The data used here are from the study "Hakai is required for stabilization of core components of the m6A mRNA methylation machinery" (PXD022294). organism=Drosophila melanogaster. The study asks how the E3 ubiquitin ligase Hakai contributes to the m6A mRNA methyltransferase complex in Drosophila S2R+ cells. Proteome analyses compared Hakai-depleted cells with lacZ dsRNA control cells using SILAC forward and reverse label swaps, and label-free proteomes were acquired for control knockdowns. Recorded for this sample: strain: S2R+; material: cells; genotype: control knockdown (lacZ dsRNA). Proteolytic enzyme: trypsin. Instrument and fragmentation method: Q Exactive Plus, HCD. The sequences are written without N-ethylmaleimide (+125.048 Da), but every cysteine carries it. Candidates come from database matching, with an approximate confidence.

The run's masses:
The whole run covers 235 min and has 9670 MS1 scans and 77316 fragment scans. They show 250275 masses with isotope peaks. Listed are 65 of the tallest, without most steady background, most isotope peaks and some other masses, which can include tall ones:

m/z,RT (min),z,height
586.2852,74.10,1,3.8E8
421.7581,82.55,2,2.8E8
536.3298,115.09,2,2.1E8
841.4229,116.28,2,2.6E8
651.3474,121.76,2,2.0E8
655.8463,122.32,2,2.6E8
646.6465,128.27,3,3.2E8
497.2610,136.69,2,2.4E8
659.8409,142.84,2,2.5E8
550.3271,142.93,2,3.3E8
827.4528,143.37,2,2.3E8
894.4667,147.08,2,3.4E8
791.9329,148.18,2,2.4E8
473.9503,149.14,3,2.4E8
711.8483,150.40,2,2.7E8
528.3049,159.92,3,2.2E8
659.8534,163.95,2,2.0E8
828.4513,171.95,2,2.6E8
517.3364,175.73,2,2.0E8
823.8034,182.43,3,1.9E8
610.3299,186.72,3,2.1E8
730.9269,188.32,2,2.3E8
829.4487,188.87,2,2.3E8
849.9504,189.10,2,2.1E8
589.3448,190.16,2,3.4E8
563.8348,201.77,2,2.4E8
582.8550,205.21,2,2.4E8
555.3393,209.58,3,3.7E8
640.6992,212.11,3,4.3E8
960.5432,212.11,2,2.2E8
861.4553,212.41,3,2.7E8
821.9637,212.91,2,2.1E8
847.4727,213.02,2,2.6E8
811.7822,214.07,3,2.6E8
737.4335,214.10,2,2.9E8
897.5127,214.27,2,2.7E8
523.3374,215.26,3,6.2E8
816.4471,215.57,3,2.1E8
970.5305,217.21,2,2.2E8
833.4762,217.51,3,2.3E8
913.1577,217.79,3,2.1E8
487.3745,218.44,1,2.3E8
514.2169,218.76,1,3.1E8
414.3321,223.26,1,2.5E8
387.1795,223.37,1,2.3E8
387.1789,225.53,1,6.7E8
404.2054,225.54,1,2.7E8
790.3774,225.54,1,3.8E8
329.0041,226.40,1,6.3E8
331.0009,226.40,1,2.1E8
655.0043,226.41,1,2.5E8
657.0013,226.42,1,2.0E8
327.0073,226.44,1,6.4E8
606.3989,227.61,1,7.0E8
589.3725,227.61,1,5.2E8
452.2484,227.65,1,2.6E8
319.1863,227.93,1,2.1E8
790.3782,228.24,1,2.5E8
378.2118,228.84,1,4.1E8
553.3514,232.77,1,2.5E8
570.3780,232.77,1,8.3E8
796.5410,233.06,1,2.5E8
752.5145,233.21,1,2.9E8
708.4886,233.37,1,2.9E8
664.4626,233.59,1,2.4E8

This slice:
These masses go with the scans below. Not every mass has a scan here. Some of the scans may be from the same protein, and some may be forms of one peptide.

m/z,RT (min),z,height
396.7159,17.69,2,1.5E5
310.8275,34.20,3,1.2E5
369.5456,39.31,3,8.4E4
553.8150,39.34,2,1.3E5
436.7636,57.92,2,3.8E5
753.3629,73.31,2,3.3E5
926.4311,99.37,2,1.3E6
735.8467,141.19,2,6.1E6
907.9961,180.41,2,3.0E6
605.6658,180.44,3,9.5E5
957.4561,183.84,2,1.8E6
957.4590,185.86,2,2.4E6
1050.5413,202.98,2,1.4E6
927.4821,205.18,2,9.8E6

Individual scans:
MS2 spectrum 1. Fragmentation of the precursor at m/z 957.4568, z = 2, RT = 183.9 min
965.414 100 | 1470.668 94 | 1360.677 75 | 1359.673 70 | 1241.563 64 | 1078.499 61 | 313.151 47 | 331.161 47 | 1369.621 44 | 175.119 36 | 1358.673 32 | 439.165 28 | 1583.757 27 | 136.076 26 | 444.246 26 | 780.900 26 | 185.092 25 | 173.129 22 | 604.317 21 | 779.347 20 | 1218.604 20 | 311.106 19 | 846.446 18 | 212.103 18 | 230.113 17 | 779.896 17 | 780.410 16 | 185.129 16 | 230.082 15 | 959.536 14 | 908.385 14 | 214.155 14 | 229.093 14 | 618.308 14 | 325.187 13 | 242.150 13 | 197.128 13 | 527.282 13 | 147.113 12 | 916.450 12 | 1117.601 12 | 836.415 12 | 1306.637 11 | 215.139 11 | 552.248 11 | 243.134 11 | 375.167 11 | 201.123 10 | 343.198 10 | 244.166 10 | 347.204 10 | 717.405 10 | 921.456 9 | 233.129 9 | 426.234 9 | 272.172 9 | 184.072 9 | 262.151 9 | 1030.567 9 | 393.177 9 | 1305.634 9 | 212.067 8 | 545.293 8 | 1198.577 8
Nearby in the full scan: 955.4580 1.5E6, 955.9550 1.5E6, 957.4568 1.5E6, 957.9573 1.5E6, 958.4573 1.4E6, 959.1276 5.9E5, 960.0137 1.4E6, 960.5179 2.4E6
Interpretation: TTQITQYLGECGFTAR
Estimated confidence: 0.99
Ion assignments: 136.076: immonium Y | 175.119: y1 | 185.092: b2-H2O | 197.128: int IT-H2O | 212.103: int TQ-H2O | 214.155: int QI-CO | 215.139: int IT | 230.113: int TQ | 242.150: int QI | 313.151: b3-H2O | 325.187: int TQI-H2O | 331.161: b3 | 343.198: int TQI | 347.204: y3 | 375.167: int TQY-H2O | 393.177: int TQY | 426.234: b4-H2O | 444.246: b4 | 527.282: b5-H2O | 545.293: b5 | 779.347: y6 | 836.415: b7 | 965.414: y8 | 1078.499: y9 | 1241.563: y10 | 1369.621: y11 | 1470.668: y12 | 1583.757: y13

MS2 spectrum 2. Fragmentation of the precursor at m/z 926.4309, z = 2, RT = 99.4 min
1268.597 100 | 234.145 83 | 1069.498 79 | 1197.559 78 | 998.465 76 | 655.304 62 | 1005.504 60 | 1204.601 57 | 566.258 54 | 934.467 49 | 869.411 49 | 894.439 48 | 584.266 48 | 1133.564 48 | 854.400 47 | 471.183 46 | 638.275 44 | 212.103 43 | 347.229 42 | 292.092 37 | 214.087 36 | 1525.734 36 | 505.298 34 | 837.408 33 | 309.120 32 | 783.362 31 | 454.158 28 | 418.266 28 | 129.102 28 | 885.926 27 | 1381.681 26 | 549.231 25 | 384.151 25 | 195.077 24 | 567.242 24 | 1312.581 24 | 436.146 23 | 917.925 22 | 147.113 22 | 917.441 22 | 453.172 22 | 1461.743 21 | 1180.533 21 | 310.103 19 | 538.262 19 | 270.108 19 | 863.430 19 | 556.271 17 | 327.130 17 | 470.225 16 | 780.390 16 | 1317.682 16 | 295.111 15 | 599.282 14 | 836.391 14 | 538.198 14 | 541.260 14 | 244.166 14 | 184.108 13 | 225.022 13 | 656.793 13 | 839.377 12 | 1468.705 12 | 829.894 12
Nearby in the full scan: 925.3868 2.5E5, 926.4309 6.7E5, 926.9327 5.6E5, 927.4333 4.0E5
Interpretation: NPDGSLAQAAM[+15.9949]M[+15.9949]QSALSK
Estimated confidence: 0.99
Ion assignments: 129.102: y1-H2O | 147.113: y1 | 184.108: a2 | 195.077: b2-NH3 | 212.103: b2 | 234.145: y2 | 270.108: int PDG | 309.120: b3-H2O | 310.103: b3-NH3 | 327.130: b3 | 347.229: y3 | 384.151: b4 | 418.266: y4 | 453.172: b5-H2O | 454.158: b5-NH3 | 470.225: int PDGSL | 471.183: b5 | 505.298: y5 | 541.260: int PDGSLA | 556.271: a6 | 566.258: b6-H2O | 567.242: b6-NH3 | 584.266: b6 | 599.282: y11^2 | 638.275: b7-NH3 | 655.304: b7 | 780.390: y7 | 783.362: b8 | 836.391: b9-H2O | 837.408: y17-CH4SO^2 | 854.400: b9 | 863.430: y8-CH4SO | 869.411: y17^2 | 894.439: prec-CH4SO^2 | 917.925: prec-NH3^2 | 934.467: y9-CH4SO | 998.465: y9 | 1005.504: y10-CH4SO | 1069.498: y10 | 1133.564: y11-CH4SO | 1180.533: y11-NH3 | 1197.559: y11 | 1204.601: y12-CH4SO | 1268.597: y12 | 1317.682: y13-CH4SO | 1381.681: y13 | 1461.743: y15-CH4SO | 1468.705: y14 | 1525.734: y15

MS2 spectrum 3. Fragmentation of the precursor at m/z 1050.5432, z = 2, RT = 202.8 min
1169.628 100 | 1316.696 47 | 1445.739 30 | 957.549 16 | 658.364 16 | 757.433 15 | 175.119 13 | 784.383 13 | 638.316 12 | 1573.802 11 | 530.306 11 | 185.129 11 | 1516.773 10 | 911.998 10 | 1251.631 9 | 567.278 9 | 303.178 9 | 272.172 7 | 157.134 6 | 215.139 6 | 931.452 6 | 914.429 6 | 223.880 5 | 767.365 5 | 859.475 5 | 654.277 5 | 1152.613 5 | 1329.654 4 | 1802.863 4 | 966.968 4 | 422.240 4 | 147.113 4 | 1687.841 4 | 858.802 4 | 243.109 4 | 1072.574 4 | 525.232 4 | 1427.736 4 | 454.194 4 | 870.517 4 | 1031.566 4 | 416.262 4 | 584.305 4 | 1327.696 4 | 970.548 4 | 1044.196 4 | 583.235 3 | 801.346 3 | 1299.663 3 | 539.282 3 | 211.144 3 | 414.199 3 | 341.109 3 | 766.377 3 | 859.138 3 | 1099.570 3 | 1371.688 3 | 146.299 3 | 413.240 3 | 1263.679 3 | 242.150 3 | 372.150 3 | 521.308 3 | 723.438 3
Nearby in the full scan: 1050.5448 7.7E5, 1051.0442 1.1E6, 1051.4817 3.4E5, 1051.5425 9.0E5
Interpretation: ALLDNGAEFPDSLVQNLQR
Estimated confidence: 0.99
Ion assignments: 157.134: a2 | 175.119: y1 | 185.129: b2 | 242.150: int LQ | 243.109: int QN | 303.178: y2 | 372.150: int NGAE | 413.240: b4 | 416.262: y3 | 530.306: y4 | 567.278: b6-NH3 | 584.305: b6 | 638.316: b7-NH3 | 658.364: y5 | 757.433: y6 | 766.377: b8-H2O | 767.365: b8-NH3 | 784.383: b8 | 870.517: y7 | 914.429: b9-NH3 | 931.452: b9 | 957.549: y8 | 1072.574: y9 | 1169.628: y10 | 1299.663: y11-NH3 | 1316.696: y11 | 1427.736: y12-H2O | 1445.739: y12 | 1516.773: y13 | 1573.802: y14 | 1687.841: y15 | 1802.863: y16

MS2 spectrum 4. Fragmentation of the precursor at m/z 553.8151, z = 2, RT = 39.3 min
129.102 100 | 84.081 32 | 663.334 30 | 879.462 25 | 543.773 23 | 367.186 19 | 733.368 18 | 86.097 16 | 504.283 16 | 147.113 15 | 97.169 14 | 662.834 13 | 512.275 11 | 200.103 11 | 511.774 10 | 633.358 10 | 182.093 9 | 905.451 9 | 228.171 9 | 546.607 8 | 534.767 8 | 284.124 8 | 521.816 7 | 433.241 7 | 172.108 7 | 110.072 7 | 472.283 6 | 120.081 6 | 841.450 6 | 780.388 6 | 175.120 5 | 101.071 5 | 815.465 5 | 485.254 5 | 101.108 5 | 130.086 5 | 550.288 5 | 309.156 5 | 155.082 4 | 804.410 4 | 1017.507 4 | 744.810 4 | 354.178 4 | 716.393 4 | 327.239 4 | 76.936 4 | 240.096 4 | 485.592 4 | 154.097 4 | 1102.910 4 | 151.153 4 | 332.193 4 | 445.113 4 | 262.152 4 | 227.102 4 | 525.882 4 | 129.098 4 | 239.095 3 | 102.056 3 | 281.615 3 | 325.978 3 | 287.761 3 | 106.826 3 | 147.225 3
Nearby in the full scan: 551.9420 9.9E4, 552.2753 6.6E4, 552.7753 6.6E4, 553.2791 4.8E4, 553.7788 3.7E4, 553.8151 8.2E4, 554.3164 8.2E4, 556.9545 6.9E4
Interpretation: VKVM[+15.9949]SITGQK
Estimated confidence: 0.99
Ion assignments: 84.081: immonium K-NH3 | 86.097: immonium L/I | 101.071: immonium Q | 101.108: immonium K | 129.102: y1-H2O | 130.086: y1-NH3 | 147.113: y1 | 228.171: b2 | 327.239: b3 | 332.193: y3 | 433.241: y4 | 472.283: y9-CH4SO^2 | 504.283: y9^2 | 521.816: prec-CH4SO^2 | 633.358: y6 | 716.393: y7-CH4SO | 780.388: y7 | 815.465: y8-CH4SO | 879.462: y8

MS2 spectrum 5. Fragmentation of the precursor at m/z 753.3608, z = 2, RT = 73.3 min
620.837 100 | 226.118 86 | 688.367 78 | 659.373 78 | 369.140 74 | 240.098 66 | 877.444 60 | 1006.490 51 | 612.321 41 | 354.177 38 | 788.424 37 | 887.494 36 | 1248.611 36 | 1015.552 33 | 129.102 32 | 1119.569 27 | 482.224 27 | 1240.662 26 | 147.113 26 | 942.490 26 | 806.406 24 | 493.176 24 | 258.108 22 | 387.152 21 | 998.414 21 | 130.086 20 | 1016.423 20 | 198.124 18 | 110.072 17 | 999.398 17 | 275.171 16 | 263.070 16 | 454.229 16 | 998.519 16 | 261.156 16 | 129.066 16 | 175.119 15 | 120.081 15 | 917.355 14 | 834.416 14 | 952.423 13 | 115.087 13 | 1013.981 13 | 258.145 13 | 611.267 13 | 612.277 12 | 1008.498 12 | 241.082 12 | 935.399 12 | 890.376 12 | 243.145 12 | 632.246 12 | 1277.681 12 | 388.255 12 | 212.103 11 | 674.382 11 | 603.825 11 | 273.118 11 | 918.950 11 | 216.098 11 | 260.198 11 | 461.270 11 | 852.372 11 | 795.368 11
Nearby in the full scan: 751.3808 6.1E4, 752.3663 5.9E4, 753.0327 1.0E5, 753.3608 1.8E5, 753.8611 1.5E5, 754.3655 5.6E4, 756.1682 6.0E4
Interpretation: EQEIEAM[+15.9949]PTSLNK
Estimated confidence: 0.99
Ion assignments: 129.102: y1-H2O | 130.086: y1-NH3 | 147.113: y1 | 240.098: b2-H2O | 241.082: b2-NH3 | 243.145: y2-H2O | 258.108: b2 | 261.156: y2 | 369.140: b3-H2O | 387.152: b3 | 461.270: y4 | 482.224: b4-H2O | 611.267: b5-H2O | 659.373: y6 | 806.406: y7 | 877.444: y8 | 942.490: y9-CH4SO | 1006.490: y9 | 1119.569: y10 | 1248.611: y11

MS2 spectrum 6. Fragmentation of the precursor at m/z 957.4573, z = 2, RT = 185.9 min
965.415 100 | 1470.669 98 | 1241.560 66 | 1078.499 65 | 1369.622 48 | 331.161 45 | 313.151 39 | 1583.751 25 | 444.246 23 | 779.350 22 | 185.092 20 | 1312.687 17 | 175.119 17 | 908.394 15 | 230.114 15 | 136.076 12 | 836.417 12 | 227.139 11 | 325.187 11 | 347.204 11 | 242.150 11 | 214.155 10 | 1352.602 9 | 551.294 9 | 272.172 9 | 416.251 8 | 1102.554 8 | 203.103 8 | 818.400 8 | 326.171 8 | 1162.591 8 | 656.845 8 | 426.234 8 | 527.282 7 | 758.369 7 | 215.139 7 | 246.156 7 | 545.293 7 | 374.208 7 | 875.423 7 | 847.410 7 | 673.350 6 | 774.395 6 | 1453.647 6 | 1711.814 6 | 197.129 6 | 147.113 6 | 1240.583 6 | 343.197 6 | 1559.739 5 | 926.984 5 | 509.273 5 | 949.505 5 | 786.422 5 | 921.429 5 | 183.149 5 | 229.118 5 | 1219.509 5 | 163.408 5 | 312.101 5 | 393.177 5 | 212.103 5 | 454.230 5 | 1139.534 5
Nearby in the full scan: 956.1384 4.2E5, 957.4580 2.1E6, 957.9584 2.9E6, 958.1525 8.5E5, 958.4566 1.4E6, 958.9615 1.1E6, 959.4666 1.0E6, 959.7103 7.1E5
The same precursor as scan 1, but 2 min later. The peaks in common include that scan's y3, y6, y8, y9, y10, y11, y12 and y13.
Interpretation: TTQITQYLGECGFTAR
Estimated confidence: 0.99
Ion assignments: 136.076: immonium Y | 175.119: y1 | 185.092: b2-H2O | 197.129: int IT-H2O | 203.103: b2 | 212.103: int TQ-H2O | 214.155: int QI-CO | 215.139: int IT | 230.114: int TQ | 242.150: int QI | 246.156: y2 | 313.151: b3-H2O | 325.187: int TQI-H2O | 331.161: b3 | 343.197: int TQI | 347.204: y3 | 393.177: int TQY | 416.251: a4 | 426.234: b4-H2O | 444.246: b4 | 527.282: b5-H2O | 545.293: b5 | 551.294: y5 | 673.350: b6 | 779.350: y6 | 818.400: b7-H2O | 836.417: b7 | 847.410: y14-H2O^2 | 908.394: y7 | 949.505: b8 | 965.415: y8 | 1078.499: y9 | 1241.560: y10 | 1352.602: y11-NH3 | 1369.622: y11 | 1453.647: y12-NH3 | 1470.669: y12 | 1583.751: y13 | 1711.814: y14

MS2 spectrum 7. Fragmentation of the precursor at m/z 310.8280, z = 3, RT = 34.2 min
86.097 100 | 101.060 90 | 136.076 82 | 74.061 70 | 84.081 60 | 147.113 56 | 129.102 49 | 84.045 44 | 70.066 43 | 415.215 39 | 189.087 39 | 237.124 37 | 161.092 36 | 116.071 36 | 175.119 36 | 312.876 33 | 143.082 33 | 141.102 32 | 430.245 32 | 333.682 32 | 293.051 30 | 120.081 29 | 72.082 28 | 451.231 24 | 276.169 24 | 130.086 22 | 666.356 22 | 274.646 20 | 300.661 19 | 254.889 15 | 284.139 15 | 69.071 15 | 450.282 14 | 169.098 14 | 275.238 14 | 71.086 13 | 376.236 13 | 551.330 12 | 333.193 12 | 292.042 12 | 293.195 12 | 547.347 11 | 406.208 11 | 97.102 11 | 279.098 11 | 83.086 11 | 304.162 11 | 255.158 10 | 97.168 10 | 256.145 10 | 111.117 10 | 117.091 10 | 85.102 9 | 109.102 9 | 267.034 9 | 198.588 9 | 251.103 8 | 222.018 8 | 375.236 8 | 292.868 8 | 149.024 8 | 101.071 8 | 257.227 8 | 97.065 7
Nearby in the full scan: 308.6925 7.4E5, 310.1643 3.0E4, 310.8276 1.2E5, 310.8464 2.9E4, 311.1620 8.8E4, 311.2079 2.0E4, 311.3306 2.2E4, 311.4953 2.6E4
Interpretation: TYDTFRK
Estimated confidence: 0.99
Ion assignments: 74.061: y1^2 | 84.081: immonium K-NH3 | 120.081: immonium F | 129.102: y1-H2O | 130.086: y1-NH3 | 136.076: immonium Y | 147.113: y1 | 237.124: a2 | 276.169: y4^2 | 333.682: y5^2 | 406.208: y6-H2O^2 | 415.215: y6^2 | 450.282: y3 | 551.330: y4 | 666.356: y5

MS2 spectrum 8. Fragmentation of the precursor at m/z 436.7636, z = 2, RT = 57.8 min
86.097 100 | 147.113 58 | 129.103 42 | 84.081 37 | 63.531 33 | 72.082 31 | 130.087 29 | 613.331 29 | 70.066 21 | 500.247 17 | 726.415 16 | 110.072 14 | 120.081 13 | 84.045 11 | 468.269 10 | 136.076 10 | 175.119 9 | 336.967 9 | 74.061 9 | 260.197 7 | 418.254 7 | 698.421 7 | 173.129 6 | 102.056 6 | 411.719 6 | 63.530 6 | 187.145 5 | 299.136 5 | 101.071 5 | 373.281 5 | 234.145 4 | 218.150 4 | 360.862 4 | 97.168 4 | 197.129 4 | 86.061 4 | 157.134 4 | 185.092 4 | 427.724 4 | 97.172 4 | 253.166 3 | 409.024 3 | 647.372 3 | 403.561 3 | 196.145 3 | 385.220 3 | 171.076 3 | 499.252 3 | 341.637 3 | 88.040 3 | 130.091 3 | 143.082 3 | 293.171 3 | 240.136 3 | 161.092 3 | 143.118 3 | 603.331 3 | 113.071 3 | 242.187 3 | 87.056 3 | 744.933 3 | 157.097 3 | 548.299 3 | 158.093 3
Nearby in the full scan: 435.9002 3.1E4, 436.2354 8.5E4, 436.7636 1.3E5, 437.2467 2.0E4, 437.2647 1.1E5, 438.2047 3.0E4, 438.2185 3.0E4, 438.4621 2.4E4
Interpretation: LRDDLIK
Estimated confidence: 0.70
Ion assignments: 84.081: immonium K-NH3 | 86.097: immonium L/I | 88.040: immonium D | 129.103: y1-H2O | 130.087: y1-NH3 | 147.113: y1 | 242.187: y2-H2O | 253.166: b2-NH3 | 260.197: y2 | 373.281: y3 | 385.220: b3 | 500.247: b4 | 603.331: y5 | 613.331: b5 | 698.421: a6 | 726.415: b6

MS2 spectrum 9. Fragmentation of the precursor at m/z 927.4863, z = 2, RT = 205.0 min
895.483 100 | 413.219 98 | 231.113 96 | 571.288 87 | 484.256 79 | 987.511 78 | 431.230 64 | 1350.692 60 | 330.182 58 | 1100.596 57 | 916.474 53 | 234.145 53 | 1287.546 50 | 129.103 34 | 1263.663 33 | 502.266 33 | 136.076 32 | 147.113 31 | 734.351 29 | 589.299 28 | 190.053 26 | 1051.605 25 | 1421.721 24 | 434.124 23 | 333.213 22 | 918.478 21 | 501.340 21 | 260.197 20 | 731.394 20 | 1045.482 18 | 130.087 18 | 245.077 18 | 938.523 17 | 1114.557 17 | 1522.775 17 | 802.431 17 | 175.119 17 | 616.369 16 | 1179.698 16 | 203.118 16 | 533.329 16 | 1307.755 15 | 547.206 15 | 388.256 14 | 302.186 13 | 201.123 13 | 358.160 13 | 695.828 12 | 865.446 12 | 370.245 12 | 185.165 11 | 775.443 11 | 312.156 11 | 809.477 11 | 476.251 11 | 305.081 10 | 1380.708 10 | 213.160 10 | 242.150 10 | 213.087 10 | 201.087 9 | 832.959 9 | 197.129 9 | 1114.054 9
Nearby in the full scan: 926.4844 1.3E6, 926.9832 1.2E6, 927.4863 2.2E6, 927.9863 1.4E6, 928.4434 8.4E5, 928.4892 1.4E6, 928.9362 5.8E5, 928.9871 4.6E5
Interpretation: [+42.0106]-M[+15.9949]DELQKLEYLSLVSK
Estimated confidence: 0.99
Ion assignments: 129.103: y1-H2O | 130.087: y1-NH3 | 136.076: immonium Y | 147.113: y1 | 190.053: b1 | 234.145: y2 | 305.081: b2 | 333.213: y3 | 358.160: int DEL | 370.245: int LQK | 434.124: b3 | 533.329: y5 | 547.206: b4 | 695.828: b11-H2O^2 | 775.443: y13^2 | 809.477: y7 | 832.959: y14^2 | 895.483: prec-CH4SO^2 | 918.478: prec-H2O^2 | 938.523: y8 | 1045.482: b8 | 1051.605: y9 | 1179.698: y10 | 1307.755: y11

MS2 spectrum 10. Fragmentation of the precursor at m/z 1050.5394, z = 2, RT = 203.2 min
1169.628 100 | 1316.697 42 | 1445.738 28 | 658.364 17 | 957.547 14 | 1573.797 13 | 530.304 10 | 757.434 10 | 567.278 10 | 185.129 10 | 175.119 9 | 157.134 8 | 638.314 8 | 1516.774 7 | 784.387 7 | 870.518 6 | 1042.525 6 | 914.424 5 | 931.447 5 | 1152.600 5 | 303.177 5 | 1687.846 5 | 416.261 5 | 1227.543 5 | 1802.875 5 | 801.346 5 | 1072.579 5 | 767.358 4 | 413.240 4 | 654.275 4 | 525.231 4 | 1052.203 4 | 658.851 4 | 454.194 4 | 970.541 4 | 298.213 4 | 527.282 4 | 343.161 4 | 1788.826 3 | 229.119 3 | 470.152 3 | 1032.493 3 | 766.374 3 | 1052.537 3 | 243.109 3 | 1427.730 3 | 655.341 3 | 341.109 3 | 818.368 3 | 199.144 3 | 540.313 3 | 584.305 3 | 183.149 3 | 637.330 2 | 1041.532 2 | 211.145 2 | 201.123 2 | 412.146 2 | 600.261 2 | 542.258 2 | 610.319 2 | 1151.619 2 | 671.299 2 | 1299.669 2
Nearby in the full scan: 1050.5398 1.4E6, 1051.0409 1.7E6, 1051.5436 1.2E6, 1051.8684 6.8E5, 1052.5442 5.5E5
Same precursor as scan 3 and at about the same time. The peaks in common include scan 3's y9, y10, y11, y12, y13, y14, y15 and y16.
Interpretation: ALLDNGAEFPDSLVQNLQR
Estimated confidence: 0.99
Ion assignments: 157.134: a2 | 175.119: y1 | 185.129: b2 | 201.123: int SL | 229.119: int LD | 243.109: int QN | 298.213: b3 | 303.177: y2 | 343.161: int LDN | 413.240: b4 | 416.261: y3 | 527.282: b5 | 530.304: y4 | 567.278: b6-NH3 | 584.305: b6 | 637.330: b7-H2O | 638.314: b7-NH3 | 655.341: b7 | 658.364: y5 | 658.851: y11^2 | 757.434: y6 | 766.374: b8-H2O | 767.358: b8-NH3 | 784.387: b8 | 870.518: y7 | 914.424: b9-NH3 | 931.447: b9 | 957.547: y8 | 1041.532: prec-H2O^2 | 1072.579: y9 | 1151.619: y10-H2O | 1152.600: y10-NH3 | 1169.628: y10 | 1299.669: y11-NH3 | 1316.697: y11 | 1427.730: y12-H2O | 1445.738: y12 | 1516.774: y13 | 1573.797: y14 | 1687.846: y15 | 1802.875: y16

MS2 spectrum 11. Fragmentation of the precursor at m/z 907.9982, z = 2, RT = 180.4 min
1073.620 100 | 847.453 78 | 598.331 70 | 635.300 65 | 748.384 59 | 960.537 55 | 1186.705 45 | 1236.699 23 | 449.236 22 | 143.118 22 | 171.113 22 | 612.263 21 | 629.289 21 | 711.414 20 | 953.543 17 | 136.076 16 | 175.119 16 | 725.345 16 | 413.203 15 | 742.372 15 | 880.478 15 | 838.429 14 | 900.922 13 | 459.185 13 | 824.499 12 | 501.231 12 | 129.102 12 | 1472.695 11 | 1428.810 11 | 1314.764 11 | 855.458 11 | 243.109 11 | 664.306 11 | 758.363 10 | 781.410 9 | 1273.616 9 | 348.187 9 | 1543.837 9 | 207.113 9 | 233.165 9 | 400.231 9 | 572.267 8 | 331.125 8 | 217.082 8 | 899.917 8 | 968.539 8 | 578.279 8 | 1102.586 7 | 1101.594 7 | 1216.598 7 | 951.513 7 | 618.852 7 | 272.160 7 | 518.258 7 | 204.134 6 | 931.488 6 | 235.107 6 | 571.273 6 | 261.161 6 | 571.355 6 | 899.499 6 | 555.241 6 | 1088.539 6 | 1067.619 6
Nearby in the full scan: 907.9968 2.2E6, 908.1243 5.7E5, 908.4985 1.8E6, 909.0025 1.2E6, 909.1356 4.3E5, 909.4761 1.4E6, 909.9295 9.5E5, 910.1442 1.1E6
Interpretation: AVTDNQILIVIGETGSGK
Estimated confidence: 0.99
Ion assignments: 129.102: y1-H2O | 143.118: a2 | 171.113: b2 | 204.134: y2 | 217.082: int TD | 243.109: int NQ | 272.160: b3 | 331.125: int TDN | 348.187: y4 | 449.236: y5 | 459.185: int TDNQ | 501.231: b5 | 578.279: y6 | 612.263: b6-NH3 | 629.289: b6 | 635.300: y7 | 725.345: b7-NH3 | 742.372: b7 | 748.384: y8 | 838.429: b8-NH3 | 847.453: y9 | 855.458: b8 | 951.513: b9-NH3 | 960.537: y10 | 968.539: b9 | 1067.619: b10 | 1073.620: y11 | 1186.705: y12 | 1314.764: y13 | 1428.810: y14 | 1543.837: y15

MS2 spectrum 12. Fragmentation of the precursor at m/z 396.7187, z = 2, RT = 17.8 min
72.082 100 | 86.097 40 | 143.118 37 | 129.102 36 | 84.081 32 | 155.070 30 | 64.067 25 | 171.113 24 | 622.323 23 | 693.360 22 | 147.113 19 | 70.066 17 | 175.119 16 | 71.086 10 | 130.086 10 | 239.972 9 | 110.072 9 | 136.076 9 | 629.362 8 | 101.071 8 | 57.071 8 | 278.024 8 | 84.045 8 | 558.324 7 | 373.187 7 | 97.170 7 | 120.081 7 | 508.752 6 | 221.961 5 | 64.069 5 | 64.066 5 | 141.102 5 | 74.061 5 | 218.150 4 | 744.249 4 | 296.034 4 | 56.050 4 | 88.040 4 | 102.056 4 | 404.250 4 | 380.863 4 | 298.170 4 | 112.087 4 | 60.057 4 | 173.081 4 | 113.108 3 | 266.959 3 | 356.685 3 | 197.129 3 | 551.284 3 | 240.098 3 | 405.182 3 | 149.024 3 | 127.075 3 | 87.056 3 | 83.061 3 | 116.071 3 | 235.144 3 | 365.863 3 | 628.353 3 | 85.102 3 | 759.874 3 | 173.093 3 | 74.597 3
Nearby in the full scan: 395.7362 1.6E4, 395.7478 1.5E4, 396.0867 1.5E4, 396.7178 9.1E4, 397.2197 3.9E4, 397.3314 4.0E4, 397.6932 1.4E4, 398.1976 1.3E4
Interpretation: VAAM[+15.9949]SVAK
Estimated confidence: 0.99
Ion assignments: 72.082: immonium V | 84.081: immonium K-NH3 | 129.102: y1-H2O | 130.086: y1-NH3 | 143.118: a2 | 147.113: y1 | 171.113: b2 | 218.150: y2 | 404.250: y4 | 405.182: int AM[+15.9949]SV | 551.284: y5 | 558.324: y6-CH4SO | 622.323: y6 | 629.362: y7-CH4SO | 693.360: y7

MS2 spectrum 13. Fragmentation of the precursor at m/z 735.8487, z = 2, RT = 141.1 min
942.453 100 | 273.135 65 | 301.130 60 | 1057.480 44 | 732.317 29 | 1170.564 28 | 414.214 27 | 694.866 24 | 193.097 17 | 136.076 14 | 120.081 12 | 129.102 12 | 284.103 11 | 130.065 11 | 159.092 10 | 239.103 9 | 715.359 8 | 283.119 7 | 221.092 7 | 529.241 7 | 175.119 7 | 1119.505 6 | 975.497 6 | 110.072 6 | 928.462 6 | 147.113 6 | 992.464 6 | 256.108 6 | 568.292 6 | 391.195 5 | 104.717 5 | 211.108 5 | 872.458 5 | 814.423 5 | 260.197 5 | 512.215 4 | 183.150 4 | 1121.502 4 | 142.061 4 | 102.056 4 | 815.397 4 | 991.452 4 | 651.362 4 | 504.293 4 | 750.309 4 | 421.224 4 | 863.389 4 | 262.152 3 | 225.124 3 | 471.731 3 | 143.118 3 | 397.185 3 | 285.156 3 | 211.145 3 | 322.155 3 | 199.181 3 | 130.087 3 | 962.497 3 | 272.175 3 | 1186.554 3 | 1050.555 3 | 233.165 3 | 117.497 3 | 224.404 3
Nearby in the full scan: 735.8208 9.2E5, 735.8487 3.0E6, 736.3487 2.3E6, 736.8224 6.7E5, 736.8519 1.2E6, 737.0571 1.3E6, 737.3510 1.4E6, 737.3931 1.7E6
Interpretation: NWIDPLPEDESR
Estimated confidence: 0.99
Ion assignments: 102.056: immonium E | 159.092: immonium W | 175.119: y1 | 183.150: int PL-CO | 211.145: int PL | 262.152: y2 | 273.135: a2 | 283.119: b2-H2O | 284.103: b2-NH3 | 301.130: b2 | 391.195: y3 | 397.185: b3-NH3 | 414.214: b3 | 471.731: y8^2 | 512.215: b4-NH3 | 529.241: b4 | 732.317: y6 | 942.453: y8 | 1057.480: y9 | 1170.564: y10

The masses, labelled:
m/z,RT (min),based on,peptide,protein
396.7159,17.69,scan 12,VAAM[+15.9949]SVAK,pea
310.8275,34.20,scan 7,TYDTFRK,pea
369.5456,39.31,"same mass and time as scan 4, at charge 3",VKVM[+15.9949]SITGQK,pea
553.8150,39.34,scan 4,VKVM[+15.9949]SITGQK,pea
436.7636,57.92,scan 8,LRDDLIK (uncertain),"pea, if the peptide is right"
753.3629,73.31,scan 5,EQEIEAM[+15.9949]PTSLNK,pea
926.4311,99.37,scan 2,NPDGSLAQAAM[+15.9949]M[+15.9949]QSALSK,pea
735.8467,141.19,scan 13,NWIDPLPEDESR,pea
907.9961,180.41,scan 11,AVTDNQILIVIGETGSGK,pea
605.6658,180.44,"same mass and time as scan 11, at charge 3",AVTDNQILIVIGETGSGK,pea
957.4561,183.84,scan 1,TTQITQYLGECGFTAR,pea
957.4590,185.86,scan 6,TTQITQYLGECGFTAR,pea
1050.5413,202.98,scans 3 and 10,ALLDNGAEFPDSLVQNLQR,pea
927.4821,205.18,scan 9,[+42.0106]-M[+15.9949]DELQKLEYLSLVSK,pea

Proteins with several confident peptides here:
- Scans 1, 2, 3, 4, 5, 6, 7, 9, 10, 11, 12 and 13: 10 peptides of ATP-dependent RNA helicase DHX8 (pea, A1Z9L3). These scans cover residues 1-15, 44-69, 341-350, 488-505, 516-540, 598-631 and 642-649 of its 1242 residues. Scan 8 may belong here too.